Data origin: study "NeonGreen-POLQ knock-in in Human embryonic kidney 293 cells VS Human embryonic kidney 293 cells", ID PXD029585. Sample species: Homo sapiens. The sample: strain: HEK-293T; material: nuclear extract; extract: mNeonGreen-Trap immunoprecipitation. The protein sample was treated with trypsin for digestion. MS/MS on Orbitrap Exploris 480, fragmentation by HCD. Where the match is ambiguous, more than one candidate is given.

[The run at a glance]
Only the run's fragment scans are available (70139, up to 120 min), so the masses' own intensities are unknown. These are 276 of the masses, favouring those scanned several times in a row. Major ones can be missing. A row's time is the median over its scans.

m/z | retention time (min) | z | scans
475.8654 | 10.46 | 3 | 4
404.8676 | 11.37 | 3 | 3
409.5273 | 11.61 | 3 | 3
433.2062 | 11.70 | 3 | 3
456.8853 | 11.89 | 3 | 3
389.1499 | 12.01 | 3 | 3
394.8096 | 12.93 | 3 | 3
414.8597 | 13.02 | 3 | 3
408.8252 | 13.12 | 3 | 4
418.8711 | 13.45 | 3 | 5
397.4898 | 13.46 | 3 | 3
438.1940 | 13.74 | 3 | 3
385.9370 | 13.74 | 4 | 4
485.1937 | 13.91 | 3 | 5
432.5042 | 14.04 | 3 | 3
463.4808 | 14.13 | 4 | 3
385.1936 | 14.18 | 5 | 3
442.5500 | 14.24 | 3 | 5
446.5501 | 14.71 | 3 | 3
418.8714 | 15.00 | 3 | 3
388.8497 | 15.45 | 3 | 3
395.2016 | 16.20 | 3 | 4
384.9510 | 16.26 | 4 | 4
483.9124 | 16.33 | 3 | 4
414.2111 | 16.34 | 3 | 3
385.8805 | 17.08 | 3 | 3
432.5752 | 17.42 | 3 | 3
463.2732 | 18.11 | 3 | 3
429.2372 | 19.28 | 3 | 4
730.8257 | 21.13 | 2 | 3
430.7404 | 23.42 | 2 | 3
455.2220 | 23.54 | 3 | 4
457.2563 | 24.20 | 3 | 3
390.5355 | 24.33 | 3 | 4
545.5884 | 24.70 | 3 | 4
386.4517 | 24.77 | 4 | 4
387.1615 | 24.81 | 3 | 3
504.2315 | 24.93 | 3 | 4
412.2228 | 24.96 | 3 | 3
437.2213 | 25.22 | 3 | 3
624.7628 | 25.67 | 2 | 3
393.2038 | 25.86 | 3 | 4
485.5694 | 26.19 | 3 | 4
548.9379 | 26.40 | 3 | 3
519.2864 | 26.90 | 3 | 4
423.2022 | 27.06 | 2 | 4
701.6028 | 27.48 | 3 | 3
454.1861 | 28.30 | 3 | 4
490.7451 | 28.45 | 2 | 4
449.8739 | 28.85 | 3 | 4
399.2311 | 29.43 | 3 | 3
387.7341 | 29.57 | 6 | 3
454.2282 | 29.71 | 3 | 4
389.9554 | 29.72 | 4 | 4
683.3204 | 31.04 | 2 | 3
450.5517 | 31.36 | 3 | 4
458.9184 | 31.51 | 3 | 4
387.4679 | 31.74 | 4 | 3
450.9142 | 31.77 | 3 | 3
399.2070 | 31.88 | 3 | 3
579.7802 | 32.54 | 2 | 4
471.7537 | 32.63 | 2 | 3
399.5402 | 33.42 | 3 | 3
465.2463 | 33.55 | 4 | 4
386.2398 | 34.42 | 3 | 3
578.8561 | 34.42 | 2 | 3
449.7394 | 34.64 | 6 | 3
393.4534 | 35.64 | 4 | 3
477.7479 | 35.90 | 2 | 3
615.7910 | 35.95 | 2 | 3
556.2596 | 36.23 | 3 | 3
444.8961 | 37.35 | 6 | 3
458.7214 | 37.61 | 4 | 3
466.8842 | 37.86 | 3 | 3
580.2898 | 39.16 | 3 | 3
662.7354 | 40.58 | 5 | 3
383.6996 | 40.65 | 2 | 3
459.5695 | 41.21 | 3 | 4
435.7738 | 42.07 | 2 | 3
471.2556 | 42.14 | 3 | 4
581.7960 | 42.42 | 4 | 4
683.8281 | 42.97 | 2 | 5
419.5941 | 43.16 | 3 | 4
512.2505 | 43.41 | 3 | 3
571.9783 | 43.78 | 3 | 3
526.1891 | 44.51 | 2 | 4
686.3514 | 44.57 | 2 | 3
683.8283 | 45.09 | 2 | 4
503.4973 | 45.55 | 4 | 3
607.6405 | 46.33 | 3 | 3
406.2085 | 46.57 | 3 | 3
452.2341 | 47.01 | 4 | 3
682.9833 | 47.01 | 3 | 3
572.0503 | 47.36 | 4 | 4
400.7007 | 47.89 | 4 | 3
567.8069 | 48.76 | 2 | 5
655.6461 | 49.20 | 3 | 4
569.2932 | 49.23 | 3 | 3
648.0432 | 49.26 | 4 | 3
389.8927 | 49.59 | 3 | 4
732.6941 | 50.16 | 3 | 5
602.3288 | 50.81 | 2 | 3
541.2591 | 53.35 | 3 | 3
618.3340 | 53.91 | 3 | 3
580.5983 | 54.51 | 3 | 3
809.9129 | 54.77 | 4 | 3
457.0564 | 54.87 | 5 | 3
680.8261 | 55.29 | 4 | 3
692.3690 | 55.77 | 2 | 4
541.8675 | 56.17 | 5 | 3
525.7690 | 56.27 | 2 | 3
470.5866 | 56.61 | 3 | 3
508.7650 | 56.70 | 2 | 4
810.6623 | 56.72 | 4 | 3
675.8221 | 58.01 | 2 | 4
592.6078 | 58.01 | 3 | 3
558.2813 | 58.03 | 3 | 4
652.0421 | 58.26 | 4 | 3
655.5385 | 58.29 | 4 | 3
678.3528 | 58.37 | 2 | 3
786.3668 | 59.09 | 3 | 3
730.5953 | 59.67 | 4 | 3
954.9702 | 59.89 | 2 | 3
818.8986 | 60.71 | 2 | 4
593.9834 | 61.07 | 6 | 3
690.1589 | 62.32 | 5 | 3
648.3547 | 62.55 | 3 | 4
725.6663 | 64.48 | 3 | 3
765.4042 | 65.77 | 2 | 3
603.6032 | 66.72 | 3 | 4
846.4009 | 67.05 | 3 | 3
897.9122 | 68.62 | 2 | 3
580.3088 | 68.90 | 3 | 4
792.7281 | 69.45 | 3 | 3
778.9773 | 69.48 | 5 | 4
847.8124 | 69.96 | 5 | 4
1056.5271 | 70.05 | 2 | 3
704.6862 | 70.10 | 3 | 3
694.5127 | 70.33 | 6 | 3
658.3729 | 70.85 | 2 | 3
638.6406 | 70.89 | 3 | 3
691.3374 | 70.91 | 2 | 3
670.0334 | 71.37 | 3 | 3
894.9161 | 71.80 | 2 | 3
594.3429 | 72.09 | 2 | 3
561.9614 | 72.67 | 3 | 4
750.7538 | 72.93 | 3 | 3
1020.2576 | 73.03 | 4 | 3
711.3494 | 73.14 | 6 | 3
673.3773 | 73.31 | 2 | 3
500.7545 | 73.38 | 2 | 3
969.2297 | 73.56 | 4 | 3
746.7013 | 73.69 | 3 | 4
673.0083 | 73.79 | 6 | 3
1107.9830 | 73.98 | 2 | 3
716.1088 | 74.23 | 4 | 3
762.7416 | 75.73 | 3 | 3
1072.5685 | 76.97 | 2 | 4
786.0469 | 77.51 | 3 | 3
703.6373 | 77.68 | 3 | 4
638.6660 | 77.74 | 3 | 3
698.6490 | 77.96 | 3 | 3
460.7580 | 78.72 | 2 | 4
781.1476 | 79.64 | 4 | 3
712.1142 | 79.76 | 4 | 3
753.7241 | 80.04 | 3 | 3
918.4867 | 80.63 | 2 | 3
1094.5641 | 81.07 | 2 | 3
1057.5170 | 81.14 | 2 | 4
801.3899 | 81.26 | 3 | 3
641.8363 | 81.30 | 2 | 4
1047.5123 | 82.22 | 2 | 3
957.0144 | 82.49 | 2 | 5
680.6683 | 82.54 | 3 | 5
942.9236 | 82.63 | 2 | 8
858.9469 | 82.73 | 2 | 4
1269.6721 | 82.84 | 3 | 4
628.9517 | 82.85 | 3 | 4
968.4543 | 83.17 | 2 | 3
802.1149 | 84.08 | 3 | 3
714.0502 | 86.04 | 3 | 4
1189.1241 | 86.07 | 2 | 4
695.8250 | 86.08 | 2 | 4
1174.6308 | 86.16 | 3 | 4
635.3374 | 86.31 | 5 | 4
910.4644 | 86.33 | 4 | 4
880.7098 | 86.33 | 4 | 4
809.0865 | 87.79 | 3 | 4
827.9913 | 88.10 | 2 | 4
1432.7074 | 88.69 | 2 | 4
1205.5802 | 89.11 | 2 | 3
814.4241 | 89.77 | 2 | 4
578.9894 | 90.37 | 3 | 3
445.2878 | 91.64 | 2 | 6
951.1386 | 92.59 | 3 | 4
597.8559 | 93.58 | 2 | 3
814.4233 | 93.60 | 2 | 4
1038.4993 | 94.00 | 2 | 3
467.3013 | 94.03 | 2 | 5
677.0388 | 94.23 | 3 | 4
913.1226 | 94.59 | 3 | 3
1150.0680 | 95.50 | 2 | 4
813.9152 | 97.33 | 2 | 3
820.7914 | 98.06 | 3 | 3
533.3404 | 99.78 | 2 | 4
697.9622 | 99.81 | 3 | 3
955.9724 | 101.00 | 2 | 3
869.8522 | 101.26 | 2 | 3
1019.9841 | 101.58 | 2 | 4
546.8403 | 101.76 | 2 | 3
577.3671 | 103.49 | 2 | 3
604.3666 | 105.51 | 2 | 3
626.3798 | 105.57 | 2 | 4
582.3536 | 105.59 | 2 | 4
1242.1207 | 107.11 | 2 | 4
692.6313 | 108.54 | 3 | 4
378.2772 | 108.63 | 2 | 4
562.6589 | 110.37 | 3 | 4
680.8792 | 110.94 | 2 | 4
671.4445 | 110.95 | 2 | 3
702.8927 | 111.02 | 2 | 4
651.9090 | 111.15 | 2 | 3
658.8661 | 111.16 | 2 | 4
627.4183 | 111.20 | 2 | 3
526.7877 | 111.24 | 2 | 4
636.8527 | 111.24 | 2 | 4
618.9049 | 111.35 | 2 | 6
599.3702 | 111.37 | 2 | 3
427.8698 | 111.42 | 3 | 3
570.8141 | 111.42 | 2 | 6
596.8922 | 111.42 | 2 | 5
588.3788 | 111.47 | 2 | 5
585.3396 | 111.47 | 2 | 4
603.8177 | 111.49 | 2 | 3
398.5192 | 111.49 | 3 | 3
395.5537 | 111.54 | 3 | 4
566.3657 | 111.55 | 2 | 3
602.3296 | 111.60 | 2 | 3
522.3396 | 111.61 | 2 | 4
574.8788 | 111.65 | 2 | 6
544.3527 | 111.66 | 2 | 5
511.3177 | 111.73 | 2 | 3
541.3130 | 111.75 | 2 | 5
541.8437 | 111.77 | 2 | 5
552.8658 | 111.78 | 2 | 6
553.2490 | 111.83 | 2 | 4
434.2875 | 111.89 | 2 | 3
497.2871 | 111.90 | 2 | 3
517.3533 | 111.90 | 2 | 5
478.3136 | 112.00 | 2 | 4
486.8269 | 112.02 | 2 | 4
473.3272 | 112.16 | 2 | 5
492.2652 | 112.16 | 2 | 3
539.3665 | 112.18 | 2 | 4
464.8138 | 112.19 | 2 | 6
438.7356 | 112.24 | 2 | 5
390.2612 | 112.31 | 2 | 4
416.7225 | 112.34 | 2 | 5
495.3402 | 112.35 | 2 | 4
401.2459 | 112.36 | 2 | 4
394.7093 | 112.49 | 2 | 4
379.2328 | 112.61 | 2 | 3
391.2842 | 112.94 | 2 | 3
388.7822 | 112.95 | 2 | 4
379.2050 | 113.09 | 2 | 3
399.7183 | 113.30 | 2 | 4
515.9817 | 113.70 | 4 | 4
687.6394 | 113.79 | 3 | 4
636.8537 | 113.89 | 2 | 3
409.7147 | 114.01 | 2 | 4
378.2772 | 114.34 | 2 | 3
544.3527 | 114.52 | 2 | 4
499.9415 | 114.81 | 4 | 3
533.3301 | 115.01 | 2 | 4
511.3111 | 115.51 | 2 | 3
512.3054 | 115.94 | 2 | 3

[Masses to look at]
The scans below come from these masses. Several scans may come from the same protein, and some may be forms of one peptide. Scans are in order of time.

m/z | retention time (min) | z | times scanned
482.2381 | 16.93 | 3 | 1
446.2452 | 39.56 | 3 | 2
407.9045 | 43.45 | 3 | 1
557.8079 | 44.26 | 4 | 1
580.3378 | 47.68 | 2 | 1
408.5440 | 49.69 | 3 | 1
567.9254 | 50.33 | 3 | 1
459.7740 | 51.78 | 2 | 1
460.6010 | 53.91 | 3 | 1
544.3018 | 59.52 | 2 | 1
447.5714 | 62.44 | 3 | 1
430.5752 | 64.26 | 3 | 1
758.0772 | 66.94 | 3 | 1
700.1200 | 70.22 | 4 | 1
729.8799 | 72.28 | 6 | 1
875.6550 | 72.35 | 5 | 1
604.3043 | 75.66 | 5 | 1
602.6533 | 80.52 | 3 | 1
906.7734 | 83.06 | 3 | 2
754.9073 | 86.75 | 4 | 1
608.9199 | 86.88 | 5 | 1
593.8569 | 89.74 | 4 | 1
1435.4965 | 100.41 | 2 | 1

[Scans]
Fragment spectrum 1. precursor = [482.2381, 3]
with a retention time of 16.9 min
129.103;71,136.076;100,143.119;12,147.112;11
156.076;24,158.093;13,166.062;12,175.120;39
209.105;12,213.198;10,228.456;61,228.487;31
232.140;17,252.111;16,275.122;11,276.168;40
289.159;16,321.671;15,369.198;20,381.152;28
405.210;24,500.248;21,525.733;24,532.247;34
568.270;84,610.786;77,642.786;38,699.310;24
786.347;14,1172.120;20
Match: KRPYNSMYETR
Confidence: high, 99%
Matched peaks: 136.076 (immonium Y) | 158.093 (y1-NH3) | 175.120 (y1) | 276.168 (y2) | 321.671 (b5-NH3^2) | 405.210 (y3) | 568.270 (y4) | 699.310 (y5) | 786.347 (y6)

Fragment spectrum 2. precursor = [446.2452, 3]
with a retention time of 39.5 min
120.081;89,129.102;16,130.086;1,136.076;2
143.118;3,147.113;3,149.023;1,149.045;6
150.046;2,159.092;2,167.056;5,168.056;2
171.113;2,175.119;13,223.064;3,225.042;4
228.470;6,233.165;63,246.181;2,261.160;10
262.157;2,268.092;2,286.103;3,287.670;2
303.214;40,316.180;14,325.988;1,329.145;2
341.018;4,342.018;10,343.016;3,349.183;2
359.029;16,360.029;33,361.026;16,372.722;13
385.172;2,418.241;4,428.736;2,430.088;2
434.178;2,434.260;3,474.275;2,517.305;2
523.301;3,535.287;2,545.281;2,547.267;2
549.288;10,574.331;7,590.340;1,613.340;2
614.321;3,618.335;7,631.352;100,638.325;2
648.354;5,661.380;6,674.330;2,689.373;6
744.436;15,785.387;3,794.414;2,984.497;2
Match: GRLFSGAVDSTVK
Confidence: high, 99%
Matched peaks: 120.081 (immonium F) | 129.102 (y1-H2O) | 130.086 (y1-NH3) | 147.113 (y1) | 246.181 (y2) | 434.260 (y4) | 549.288 (y5) | 590.340 (a6) | 618.335 (b6) | 631.352 (y12-H2O^2) | 648.354 (y6) | 661.380 (a7) | 689.373 (b7)

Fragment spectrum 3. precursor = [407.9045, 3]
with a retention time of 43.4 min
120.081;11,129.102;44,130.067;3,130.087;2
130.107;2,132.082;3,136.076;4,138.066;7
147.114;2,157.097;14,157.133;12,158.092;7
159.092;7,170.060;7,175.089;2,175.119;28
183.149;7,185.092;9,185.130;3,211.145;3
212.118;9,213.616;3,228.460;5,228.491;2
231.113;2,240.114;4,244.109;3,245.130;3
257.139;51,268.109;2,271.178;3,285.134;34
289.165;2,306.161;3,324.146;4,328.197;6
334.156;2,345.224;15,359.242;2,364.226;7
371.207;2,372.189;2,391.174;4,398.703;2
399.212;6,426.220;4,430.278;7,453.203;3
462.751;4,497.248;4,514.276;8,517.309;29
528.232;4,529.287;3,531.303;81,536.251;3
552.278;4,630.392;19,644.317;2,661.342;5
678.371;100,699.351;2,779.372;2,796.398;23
Match: LAIKPFYQNK
Confidence: fairly high, 90%
Matched peaks: 120.081 (immonium F) | 129.102 (y1-H2O) | 130.087 (y1-NH3) | 130.107 (y1-H2O 13C) | 136.076 (immonium Y) | 147.114 (y1) | 157.133 (a2) | 185.130 (b2) | 371.207 (y3-H2O) | 372.189 (y3-NH3) | 398.703 (y6^2) | 462.751 (y7^2) | 529.287 (b9-H2O^2) | 552.278 (y4) | 699.351 (y5) | 779.372 (y6-NH3) | 796.398 (y6)

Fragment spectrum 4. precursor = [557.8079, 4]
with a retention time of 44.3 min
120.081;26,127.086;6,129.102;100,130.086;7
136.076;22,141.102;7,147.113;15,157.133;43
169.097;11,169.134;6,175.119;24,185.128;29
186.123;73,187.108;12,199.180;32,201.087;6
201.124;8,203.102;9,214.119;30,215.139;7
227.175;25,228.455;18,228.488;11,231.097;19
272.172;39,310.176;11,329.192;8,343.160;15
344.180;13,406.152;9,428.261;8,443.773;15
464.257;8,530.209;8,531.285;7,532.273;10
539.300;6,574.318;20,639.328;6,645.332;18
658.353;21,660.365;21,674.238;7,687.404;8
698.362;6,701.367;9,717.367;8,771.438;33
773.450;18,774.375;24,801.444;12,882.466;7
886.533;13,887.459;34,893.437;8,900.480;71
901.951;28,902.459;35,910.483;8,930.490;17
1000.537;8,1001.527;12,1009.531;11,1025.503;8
Against scan 3, the neutral mass is about 1006.51 Da heavier. Recurring here: scan 3's b2 and y1. Shifted by that mass, divided by the ion's charge: scan 3's y6^2 to 901.951 (y14^2 here).
Match: LAIKPFYQNKDITKEEYK
Confidence: fairly high, 90%
Matched peaks: 120.081 (immonium F) | 129.102 (y1-H2O) | 130.086 (y1-NH3) | 136.076 (immonium Y) | 147.113 (y1) | 157.133 (a2) | 185.128 (b2) | 310.176 (y2) | 698.362 (y11^2) | 893.437 (y14-NH3^2) | 901.951 (y14^2) | 902.459 (y14^2 13C) | 910.483 (y7)

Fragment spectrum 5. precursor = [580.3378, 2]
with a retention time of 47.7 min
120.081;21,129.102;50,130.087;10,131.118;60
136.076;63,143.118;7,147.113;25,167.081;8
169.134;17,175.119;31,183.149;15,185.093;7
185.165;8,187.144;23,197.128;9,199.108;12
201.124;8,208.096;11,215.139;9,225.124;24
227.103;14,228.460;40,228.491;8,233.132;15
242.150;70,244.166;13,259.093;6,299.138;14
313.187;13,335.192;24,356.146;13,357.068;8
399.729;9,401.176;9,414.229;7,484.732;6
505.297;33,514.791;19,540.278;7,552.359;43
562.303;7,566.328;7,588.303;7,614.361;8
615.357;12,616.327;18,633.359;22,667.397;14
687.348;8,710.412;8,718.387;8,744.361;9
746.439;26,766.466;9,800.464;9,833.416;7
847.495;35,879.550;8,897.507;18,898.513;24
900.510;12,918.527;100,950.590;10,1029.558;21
Match: LQATLQGLSTK
Confidence: high, 99%
Matched peaks: 129.102 (y1-H2O) | 130.087 (y1-NH3) | 147.113 (y1) | 225.124 (b2-NH3) | 242.150 (b2) | 313.187 (b3) | 335.192 (y3) | 414.229 (b4) | 505.297 (y5) | 514.791 (y10-H2O^2) | 616.327 (y6-NH3) | 633.359 (y6) | 746.439 (y7) | 847.495 (y8) | 900.510 (y9-H2O) | 918.527 (y9) | 1029.558 (y10-NH3)

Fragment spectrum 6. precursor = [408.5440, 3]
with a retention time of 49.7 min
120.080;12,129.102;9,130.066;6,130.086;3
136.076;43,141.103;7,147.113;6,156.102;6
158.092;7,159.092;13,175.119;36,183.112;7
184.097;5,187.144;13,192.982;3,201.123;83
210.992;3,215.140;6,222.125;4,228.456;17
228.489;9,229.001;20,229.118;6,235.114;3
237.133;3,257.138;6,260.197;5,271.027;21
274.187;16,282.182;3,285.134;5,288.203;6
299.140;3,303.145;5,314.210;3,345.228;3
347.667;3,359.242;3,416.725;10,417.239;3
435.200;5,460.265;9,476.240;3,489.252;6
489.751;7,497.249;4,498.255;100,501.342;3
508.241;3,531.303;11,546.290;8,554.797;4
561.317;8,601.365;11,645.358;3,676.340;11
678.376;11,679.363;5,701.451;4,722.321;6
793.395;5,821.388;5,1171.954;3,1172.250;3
Match: DLYRDTWVR
Confidence: high, 99%
Matched peaks: 136.076 (immonium Y) | 158.092 (y1-NH3) | 159.092 (immonium W) | 175.119 (y1) | 201.123 (a2) | 222.125 (y3-NH3^2) | 229.118 (b2) | 274.187 (y2) | 416.725 (y6^2) | 435.200 (int. YRD) | 460.265 (y3) | 489.252 (y7-H2O^2) | 489.751 (y7-H2O^2 13C) | 498.255 (y7^2) | 546.290 (y8-NH3^2) | 554.797 (y8^2) | 561.317 (y4) | 676.340 (y5)

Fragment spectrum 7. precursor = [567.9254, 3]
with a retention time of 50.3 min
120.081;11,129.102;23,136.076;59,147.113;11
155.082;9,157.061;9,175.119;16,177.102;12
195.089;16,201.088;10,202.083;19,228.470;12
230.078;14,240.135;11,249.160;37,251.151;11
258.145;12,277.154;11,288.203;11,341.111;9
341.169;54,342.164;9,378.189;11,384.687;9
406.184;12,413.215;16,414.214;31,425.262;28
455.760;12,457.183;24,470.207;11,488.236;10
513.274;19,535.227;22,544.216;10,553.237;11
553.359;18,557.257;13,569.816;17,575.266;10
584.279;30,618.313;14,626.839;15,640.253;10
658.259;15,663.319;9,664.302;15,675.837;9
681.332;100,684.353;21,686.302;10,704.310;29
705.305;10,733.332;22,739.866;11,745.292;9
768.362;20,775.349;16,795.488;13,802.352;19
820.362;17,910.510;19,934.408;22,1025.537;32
Match: no peptide assigned

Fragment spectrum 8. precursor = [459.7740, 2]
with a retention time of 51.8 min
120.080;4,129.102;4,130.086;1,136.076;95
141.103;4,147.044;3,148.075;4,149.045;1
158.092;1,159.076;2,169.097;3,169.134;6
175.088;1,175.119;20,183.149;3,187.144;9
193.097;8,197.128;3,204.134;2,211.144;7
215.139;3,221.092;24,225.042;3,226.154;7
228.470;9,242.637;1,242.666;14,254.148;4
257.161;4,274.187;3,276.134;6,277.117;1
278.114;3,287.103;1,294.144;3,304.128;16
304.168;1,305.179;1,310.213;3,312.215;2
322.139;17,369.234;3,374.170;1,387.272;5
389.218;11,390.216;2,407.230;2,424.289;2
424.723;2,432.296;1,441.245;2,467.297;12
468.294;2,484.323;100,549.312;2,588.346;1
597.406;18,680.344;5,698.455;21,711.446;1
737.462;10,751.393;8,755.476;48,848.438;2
Match: YGTLPLVR
Confidence: medium, 70%
Matched peaks: 136.076 (immonium Y) | 158.092 (y1-NH3) | 159.076 (int. GT) | 175.119 (y1) | 183.149 (int. LP-CO) | 187.144 (int. TL-CO) | 193.097 (a2) | 197.128 (int. TL-H2O) | 211.144 (int. LP) | 215.139 (int. TL) | 221.092 (b2) | 242.666 (y4^2) | 257.161 (y2-NH3) | 274.187 (y2) | 294.144 (a3) | 304.128 (b3-H2O) | 310.213 (int. PLV) | 322.139 (b3) | 369.234 (y7-H2O^2) | 387.272 (y3) | 467.297 (y4-NH3) | 484.323 (y4) | 597.406 (y5) | 698.455 (y6) | 737.462 (y7-H2O) | 755.476 (y7)

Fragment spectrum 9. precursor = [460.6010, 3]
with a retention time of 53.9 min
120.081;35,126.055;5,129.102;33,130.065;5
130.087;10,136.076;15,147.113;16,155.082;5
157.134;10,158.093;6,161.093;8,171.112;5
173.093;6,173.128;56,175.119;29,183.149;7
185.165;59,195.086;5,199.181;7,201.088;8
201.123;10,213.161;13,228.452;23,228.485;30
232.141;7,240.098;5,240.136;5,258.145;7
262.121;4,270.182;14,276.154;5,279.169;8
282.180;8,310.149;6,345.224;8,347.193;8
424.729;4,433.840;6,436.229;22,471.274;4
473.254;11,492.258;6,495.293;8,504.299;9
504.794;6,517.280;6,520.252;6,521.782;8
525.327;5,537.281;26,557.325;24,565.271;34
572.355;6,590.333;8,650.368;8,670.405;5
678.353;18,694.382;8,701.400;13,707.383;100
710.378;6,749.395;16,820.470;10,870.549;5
Match: SLTAHSLLPLAEK
Confidence: high, 99%
Matched peaks: 129.102 (y1-H2O) | 130.087 (y1-NH3) | 147.113 (y1) | 173.128 (a2) | 201.123 (b2) | 258.145 (y2-H2O) | 276.154 (y2) | 279.169 (y5^2) | 282.180 (int. PLA) | 310.149 (int. TAH) | 347.193 (y3) | 492.258 (b5-H2O) | 495.293 (y9-H2O^2) | 504.299 (y9^2) | 557.325 (y5) | 590.333 (y11^2) | 670.405 (y6) | 710.378 (b7)

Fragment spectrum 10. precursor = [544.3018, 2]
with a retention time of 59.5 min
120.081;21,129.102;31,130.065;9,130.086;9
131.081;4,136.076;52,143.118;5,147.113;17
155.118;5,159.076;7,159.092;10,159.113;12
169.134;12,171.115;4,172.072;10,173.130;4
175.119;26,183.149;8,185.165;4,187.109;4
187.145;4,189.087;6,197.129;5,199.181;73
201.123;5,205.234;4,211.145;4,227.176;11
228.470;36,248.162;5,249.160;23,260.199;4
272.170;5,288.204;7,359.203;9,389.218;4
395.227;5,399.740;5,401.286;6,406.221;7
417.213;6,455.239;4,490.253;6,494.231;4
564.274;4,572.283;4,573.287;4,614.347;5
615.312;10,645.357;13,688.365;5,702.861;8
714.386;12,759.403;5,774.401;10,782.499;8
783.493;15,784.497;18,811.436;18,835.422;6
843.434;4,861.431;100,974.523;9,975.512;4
Match: LISEEDLLR
Confidence: high, 99%
Matched peaks: 175.119 (y1) | 199.181 (a2) | 227.176 (b2) | 288.204 (y2) | 401.286 (y3) | 645.357 (y5) | 774.401 (y6) | 861.431 (y7) | 974.523 (y8)

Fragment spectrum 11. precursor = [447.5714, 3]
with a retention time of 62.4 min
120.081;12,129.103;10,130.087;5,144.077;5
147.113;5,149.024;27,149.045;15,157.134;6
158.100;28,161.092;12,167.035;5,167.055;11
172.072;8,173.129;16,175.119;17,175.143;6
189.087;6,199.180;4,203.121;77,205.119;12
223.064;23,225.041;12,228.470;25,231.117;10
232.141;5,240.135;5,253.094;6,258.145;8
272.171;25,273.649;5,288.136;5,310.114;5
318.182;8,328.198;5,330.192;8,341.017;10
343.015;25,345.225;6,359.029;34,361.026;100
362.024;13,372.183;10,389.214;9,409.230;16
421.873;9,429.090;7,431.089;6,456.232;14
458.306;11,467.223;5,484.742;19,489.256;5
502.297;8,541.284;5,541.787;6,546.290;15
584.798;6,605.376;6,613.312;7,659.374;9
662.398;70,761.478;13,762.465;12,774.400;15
Match: KEYNFLDQRK
Confidence: fairly high, 85%
Matched peaks: 120.081 (immonium F) | 130.087 (y1-NH3) | 147.113 (y1) | 240.135 (b2-H2O) | 258.145 (b2) | 273.649 (y4^2) | 330.192 (y5^2) | 546.290 (y4) | 659.374 (y5)

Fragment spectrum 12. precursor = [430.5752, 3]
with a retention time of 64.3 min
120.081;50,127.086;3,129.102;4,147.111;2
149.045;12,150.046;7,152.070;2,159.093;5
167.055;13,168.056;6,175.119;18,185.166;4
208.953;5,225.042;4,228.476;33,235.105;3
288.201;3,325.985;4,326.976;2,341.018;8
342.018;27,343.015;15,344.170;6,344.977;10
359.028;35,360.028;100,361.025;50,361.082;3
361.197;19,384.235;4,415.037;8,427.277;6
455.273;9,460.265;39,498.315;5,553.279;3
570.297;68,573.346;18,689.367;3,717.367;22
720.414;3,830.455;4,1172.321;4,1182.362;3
Match: RIGGADFLVWR
Confidence: high, 99%
Matched peaks: 120.081 (immonium F) | 127.086 (b2-NH3^2) | 159.093 (immonium W) | 175.119 (y1) | 344.170 (y2-NH3) | 361.197 (y2) | 384.235 (b4) | 427.277 (a5) | 455.273 (b5) | 460.265 (y3) | 553.279 (b6-NH3) | 570.297 (b6) | 573.346 (y4) | 689.367 (a7) | 717.367 (b7) | 720.414 (y5) | 830.455 (b8)

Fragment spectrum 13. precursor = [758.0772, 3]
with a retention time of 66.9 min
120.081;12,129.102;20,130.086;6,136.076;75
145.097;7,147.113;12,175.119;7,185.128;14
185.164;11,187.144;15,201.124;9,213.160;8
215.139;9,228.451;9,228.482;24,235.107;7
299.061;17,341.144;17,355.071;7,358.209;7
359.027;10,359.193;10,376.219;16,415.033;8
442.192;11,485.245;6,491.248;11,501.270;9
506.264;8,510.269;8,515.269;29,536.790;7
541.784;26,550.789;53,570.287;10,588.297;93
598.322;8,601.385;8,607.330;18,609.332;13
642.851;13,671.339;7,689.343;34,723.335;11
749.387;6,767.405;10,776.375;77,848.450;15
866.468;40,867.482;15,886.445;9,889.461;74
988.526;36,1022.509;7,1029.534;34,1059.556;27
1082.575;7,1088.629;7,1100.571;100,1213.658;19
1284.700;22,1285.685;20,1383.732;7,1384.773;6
Match: TLTGHVGTVYALAVISTPDQTK
Confidence: high, 99%
Matched peaks: 129.102 (y1-H2O) | 130.086 (y1-NH3) | 136.076 (immonium Y) | 147.113 (y1) | 185.128 (int. AL) | 185.164 (int. VI-CO) | 187.144 (a2) | 201.124 (int. TV) | 213.160 (int. VI) | 215.139 (b2) | 235.107 (int. YA) | 341.144 (int. PDQ) | 358.209 (y3-H2O) | 359.193 (y3-NH3) | 376.219 (y3) | 442.192 (int. TPDQ) | 491.248 (y4) | 506.264 (b10-H2O^2) | 510.269 (b5) | 515.269 (b10^2) | 541.784 (b11-H2O^2) | 550.789 (b11^2) | 570.287 (y5-H2O) | 588.297 (y5) | 598.322 (b12-H2O^2) | 607.330 (b12^2) | 609.332 (b6) | 642.851 (b13^2) | 671.339 (y6-H2O) | 689.343 (y6) | 749.387 (b8-H2O) | 767.405 (b8) | 776.375 (y7) | 848.450 (b9-H2O) | 866.468 (b9) | 889.461 (y8) | 988.526 (y9) | 1029.534 (b10) | 1059.556 (y10) | 1082.575 (b11-H2O) | 1100.571 (b11) | 1213.658 (b12) | 1284.700 (b13)

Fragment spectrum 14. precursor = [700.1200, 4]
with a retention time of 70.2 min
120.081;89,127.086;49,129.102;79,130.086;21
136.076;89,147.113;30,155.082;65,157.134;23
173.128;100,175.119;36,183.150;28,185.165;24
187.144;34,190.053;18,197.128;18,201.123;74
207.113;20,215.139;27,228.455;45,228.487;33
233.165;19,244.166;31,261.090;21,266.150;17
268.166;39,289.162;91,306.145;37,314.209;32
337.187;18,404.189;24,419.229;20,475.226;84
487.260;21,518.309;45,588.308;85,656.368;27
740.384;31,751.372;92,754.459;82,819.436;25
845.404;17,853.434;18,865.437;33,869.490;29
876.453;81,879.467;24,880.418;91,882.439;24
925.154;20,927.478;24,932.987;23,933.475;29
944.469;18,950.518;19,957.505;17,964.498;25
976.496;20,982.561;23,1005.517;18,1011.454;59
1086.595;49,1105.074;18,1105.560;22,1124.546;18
Match: unidentified

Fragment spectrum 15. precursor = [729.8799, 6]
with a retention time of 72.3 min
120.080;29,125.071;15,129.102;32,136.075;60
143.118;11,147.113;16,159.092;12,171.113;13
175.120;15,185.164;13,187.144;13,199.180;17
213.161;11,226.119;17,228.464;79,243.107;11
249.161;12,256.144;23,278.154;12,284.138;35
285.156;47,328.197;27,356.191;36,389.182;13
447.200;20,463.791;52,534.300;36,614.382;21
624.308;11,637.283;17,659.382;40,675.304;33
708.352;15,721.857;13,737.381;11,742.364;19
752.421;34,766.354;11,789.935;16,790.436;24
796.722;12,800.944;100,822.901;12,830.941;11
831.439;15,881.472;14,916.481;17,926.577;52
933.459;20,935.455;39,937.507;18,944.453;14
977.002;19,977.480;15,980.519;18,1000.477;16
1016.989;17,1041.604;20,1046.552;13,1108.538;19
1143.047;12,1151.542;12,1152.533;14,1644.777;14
Match: LGNAPAEVDEEGKDINPHIPQYISSVPWYIDPSKRPTLK
Confidence: fairly high, 90%
Matched peaks: 129.102 (y1-H2O) | 136.075 (immonium Y) | 143.118 (a2) | 147.113 (y1) | 159.092 (immonium W) | 171.113 (b2) | 226.119 (int. PQ) | 243.107 (int. GNA) | 256.144 (int. PW-CO) | 284.138 (int. PW) | 285.156 (b3) | 328.197 (a4) | 356.191 (b4) | 389.182 (int. PQY) | 447.200 (int. PWY) | 463.791 (y8^2) | 534.300 (y13^3) | 659.382 (y11^2) | 742.364 (b21^3) | 752.421 (y12^2) | 796.722 (b22^3) | 800.944 (y13^2) | 926.577 (y8) | 937.507 (y16^2) | 1000.477 (b19^2) | 1041.604 (y9)

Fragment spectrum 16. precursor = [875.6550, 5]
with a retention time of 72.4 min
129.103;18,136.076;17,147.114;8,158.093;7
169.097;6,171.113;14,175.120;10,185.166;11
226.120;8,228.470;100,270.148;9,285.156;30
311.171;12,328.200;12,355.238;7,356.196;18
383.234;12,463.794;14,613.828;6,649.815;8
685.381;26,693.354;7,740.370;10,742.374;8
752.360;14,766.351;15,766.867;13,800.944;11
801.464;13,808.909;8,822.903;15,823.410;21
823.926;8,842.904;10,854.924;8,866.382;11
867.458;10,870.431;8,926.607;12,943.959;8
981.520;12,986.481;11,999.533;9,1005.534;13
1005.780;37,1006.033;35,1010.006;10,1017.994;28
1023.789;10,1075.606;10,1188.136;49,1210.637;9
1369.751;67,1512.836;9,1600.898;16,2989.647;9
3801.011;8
The same neutral mass as scan 15, at another charge and at about the same time. The peaks in common include that scan's b2, b3, b4, b21^3, y1, y8^2 and y13^2.
Match: LGNAPAEVDEEGKDINPHIPQYISSVPWYIDPSKRPTLK
Confidence: low, 60%
Matched peaks: 129.103 (y1-H2O) | 136.076 (immonium Y) | 147.114 (y1) | 171.113 (b2) | 285.156 (b3) | 328.200 (a4) | 356.196 (b4) | 463.794 (y8^2) | 742.374 (b21^3) | 800.944 (y13^2) | 943.959 (b18^2) | 1075.606 (y18^2) | 1188.136 (y20^2) | 1600.898 (y13)

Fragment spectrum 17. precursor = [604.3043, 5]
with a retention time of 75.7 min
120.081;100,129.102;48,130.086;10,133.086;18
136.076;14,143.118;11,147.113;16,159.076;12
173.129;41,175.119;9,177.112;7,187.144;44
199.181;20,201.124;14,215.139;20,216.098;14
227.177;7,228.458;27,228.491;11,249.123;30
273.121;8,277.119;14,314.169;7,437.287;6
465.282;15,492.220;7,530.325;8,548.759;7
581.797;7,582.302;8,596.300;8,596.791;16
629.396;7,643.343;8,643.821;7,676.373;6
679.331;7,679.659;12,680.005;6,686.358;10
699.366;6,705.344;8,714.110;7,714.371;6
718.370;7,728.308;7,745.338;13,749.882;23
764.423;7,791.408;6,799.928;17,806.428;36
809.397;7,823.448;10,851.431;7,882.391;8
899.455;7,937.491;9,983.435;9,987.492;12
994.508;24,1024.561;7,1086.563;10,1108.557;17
Match: FEGLKEFLQQTDDRFHEMHVALAQK
Confidence: fairly high, 90%
Matched peaks: 120.081 (immonium F) | 129.102 (y1-H2O) | 130.086 (y1-NH3) | 147.113 (y1) | 249.123 (a2) | 277.119 (b2) | 530.325 (y5) | 582.302 (y10^2) | 629.396 (y6) | 686.358 (b6-H2O) | 791.408 (y13^2) | 851.431 (b7) | 899.455 (y15^2) | 987.492 (b16-H2O^2)

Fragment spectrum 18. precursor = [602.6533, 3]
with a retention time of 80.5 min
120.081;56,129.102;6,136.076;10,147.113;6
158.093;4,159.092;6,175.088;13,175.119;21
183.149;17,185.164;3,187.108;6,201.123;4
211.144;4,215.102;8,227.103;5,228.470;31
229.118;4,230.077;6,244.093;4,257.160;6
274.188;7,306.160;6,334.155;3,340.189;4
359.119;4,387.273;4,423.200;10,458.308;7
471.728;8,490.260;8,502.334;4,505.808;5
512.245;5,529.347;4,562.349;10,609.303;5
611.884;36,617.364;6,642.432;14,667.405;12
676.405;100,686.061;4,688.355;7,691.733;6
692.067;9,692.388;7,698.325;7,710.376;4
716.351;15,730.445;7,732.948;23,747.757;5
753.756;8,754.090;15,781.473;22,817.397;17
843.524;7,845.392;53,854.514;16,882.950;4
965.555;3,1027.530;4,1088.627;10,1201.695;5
Match: VDNEFLNMLLDKGAVK
Confidence: high, 99%
Matched peaks: 120.081 (immonium F) | 129.102 (y1-H2O) | 147.113 (y1) | 187.108 (a2) | 215.102 (b2) | 502.334 (y5) | 617.364 (y6) | 730.445 (y7) | 843.524 (y8) | 1201.695 (y11)

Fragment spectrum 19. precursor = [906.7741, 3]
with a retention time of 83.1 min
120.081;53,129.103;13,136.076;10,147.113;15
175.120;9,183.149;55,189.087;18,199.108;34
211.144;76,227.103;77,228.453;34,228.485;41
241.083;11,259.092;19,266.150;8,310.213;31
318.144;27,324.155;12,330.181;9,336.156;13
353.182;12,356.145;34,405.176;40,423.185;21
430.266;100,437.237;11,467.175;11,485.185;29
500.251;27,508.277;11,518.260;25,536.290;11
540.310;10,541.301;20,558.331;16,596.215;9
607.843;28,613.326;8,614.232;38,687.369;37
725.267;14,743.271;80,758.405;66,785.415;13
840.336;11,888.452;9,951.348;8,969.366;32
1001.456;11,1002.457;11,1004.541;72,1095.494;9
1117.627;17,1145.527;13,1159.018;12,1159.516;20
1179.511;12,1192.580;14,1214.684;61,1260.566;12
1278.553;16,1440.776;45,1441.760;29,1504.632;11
Match: STFSLPEEEEEPEPLVFAEQPSVK
Confidence: high, 99%
Matched peaks: 120.081 (immonium F) | 129.103 (y1-H2O) | 147.113 (y1) | 183.149 (int. LP-CO) | 189.087 (b2) | 199.108 (int. PE-CO) | 211.144 (int. LP) | 227.103 (int. PE) | 241.083 (int. EE-H2O) | 259.092 (int. EE) | 310.213 (int. PLV) | 318.144 (b3-H2O) | 324.155 (int. PEP) | 336.156 (b3) | 356.145 (int. PEE) | 405.176 (b4-H2O) | 423.185 (b4) | 430.266 (y4) | 437.237 (int. PEPL) | 485.185 (int. PEEE) | 518.260 (b5-H2O) | 540.310 (y5-H2O) | 541.301 (y5-NH3) | 558.331 (y5) | 607.843 (y11^2) | 614.232 (int. PEEEE) | 687.369 (y6) | 743.271 (int. PEEEEE) | 758.405 (y7) | 785.415 (y14^2) | 888.452 (y8-NH3) | 1004.541 (y9) | 1117.627 (y10) | 1214.684 (y11) | 1278.553 (b11) | 1440.776 (y13) | 1504.632 (b13)

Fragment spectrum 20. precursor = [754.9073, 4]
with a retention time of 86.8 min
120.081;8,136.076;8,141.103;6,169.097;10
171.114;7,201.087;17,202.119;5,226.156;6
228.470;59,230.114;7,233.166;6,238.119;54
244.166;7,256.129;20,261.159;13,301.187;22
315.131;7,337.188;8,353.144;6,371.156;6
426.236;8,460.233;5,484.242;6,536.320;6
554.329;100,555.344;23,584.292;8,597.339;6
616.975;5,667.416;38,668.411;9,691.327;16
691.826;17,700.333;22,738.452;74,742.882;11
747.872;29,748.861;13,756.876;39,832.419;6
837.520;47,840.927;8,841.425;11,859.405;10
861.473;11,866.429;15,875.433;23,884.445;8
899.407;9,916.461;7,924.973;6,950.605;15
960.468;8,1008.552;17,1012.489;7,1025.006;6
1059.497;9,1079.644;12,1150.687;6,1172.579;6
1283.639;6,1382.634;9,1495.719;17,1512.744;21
Match: QTSAILQQHYGGDIPASVAELVALPGVGPK
Confidence: fairly high, 90%
Matched peaks: 136.076 (immonium Y) | 141.103 (int. PA-CO) | 169.097 (int. PA) | 171.114 (int. VA) | 201.087 (int. AE) | 202.119 (a2) | 226.156 (y2-H2O) | 230.114 (b2) | 238.119 (int. PAS-H2O) | 244.166 (y2) | 256.129 (int. PAS) | 301.187 (y3) | 371.156 (b4-NH3) | 426.236 (int. PASVA) | 484.242 (b5-NH3) | 554.329 (y6) | 667.416 (y7) | 691.327 (b13-H2O^2) | 691.826 (b13-NH3^2) | 700.333 (b13^2) | 738.452 (y8) | 747.872 (b14-H2O^2) | 756.876 (b14^2) | 837.520 (y9) | 840.927 (b16^2) | 841.425 (b16^2 13C) | 875.433 (b17-H2O^2) | 884.445 (b17^2) | 924.973 (b18-H2O^2) | 950.605 (y10) | 1025.006 (b20-H2O^2) | 1079.644 (y11) | 1150.687 (y12) | 1382.634 (b13-NH3) | 1495.719 (b14-NH3) | 1512.744 (b14)

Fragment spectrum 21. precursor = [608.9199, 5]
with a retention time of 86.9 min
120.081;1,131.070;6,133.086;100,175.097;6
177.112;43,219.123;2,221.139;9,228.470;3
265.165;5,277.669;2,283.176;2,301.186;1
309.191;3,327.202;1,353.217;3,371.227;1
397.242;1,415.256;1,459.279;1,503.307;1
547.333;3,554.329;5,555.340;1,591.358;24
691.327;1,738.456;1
Match: QTSAILQQHYGGDIPASVAELVALPGVGPK and an aluminium ion in place of three protons (+23.958 Da), position not fixed by the fragments
Confidence: low, 40%
Matched peaks: 277.669 (y6^2) | 283.176 (y3-H2O) | 301.186 (y3) | 554.329 (y6) | 691.327 (b13-H2O^2) | 738.456 (y8)

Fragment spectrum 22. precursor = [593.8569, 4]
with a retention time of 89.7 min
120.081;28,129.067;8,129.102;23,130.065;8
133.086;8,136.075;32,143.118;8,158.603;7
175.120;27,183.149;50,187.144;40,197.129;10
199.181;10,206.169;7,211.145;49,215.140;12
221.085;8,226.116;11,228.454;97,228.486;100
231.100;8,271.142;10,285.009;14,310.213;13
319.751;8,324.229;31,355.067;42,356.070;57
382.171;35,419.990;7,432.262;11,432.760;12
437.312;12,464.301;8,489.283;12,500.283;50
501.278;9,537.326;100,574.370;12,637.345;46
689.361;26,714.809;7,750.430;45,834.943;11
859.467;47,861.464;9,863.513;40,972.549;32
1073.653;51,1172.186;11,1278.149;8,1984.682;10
Match: KWTTTALGLLTIPIIIHPIDR
Confidence: fairly high, 90%
Matched peaks: 175.120 (y1) | 324.229 (int. IPI) | 432.262 (y7^2) | 432.760 (y7^2 13C) | 437.312 (int. IPII) | 500.283 (y4) | 537.326 (y9^2) | 574.370 (int. PIIIH) | 637.345 (y5) | 689.361 (b6) | 750.430 (y6) | 859.467 (b8) | 863.513 (y7) | 972.549 (b9) | 1073.653 (y9)

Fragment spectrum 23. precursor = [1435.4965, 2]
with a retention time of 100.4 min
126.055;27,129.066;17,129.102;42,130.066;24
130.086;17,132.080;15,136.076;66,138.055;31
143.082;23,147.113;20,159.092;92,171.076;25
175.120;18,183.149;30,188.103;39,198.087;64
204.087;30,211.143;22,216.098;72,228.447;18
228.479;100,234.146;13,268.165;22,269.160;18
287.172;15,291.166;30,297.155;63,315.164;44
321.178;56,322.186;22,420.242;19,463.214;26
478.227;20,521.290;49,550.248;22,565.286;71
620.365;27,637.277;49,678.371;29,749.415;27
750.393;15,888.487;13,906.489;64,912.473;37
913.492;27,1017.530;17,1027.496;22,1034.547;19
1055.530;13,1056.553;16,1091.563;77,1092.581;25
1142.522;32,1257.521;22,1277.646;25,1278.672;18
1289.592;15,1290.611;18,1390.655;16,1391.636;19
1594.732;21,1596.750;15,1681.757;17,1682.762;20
Match: unassigned

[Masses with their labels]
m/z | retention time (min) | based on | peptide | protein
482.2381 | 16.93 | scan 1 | KRPYNSMYETR | SLU7
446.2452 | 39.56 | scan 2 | GRLFSGAVDSTVK | TRAF7
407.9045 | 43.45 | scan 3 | LAIKPFYQNK | SCAF11
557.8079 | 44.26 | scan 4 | LAIKPFYQNKDITKEEYK | SCAF11
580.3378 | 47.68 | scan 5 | LQATLQGLSTK | IQGAP3
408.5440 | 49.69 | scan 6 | DLYRDTWVR | MTFP1
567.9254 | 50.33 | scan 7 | unassigned | -
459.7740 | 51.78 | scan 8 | YGTLPLVR (uncertain) | -
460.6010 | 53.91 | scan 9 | SLTAHSLLPLAEK | IQGAP3
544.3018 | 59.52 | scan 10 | LISEEDLLR | MYC
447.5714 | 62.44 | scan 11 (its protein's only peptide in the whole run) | KEYNFLDQRK | DNAH5 (rests on one peptide)
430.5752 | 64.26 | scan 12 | RIGGADFLVWR | LEMD3
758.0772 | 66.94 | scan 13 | TLTGHVGTVYALAVISTPDQTK | TRAF7
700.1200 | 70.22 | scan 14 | unassigned | -
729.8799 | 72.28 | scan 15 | LGNAPAEVDEEGKDINPHIPQYISSVPWYIDPSKRPTLK | SLU7
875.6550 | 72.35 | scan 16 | LGNAPAEVDEEGKDINPHIPQYISSVPWYIDPSKRPTLK (uncertain) | SLU7, if the peptide is right
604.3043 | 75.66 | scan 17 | FEGLKEFLQQTDDRFHEMHVALAQK | TRAF7
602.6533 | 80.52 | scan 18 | VDNEFLNMLLDKGAVK | SUGP2
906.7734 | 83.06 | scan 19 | STFSLPEEEEEPEPLVFAEQPSVK | TRAF7
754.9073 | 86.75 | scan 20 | QTSAILQQHYGGDIPASVAELVALPGVGPK | NTHL1
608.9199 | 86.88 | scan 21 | QTSAILQQHYGGDIPASVAELVALPGVGPK with an aluminium ion in place of three protons (+23.958 Da) (unlocalised) (only a guess) | NTHL1, if the peptide is right
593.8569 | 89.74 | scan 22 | KWTTTALGLLTIPIIIHPIDR | MTFP1
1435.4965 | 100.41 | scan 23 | unassigned | -

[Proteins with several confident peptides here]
- Scans 1 and 15: 2 peptides of Pre-mRNA-splicing factor SLU7 (SLU7, O95391). These scans cover residues 45-83 and 549-559 of its 586 residues. Scan 16 may belong here too.
- Scans 2, 13, 17 and 19: 4 peptides of E3 ubiquitin-protein ligase TRAF7 (TRAF7, Q6Q0C0). These scans cover residues 105-128, 284-308, 594-615 and 654-666 of its 670 residues.
- Scans 3 and 4: 2 peptides of Protein SCAF11 (SCAF11, Q99590). These scans cover residues 1389-1406 of its 1463 residues.
- Scans 5 and 9: 2 peptides of Ras GTPase-activating-like protein IQGAP3 (IQGAP3, Q86VI3). These scans cover residues 1424-1436 and 1487-1497 of its 1631 residues.
- Scans 6 and 22: 2 peptides of Mitochondrial fission process protein 1 (MTFP1, Q9UDX5). These scans cover residues 12-20 and 123-143 of its 166 residues.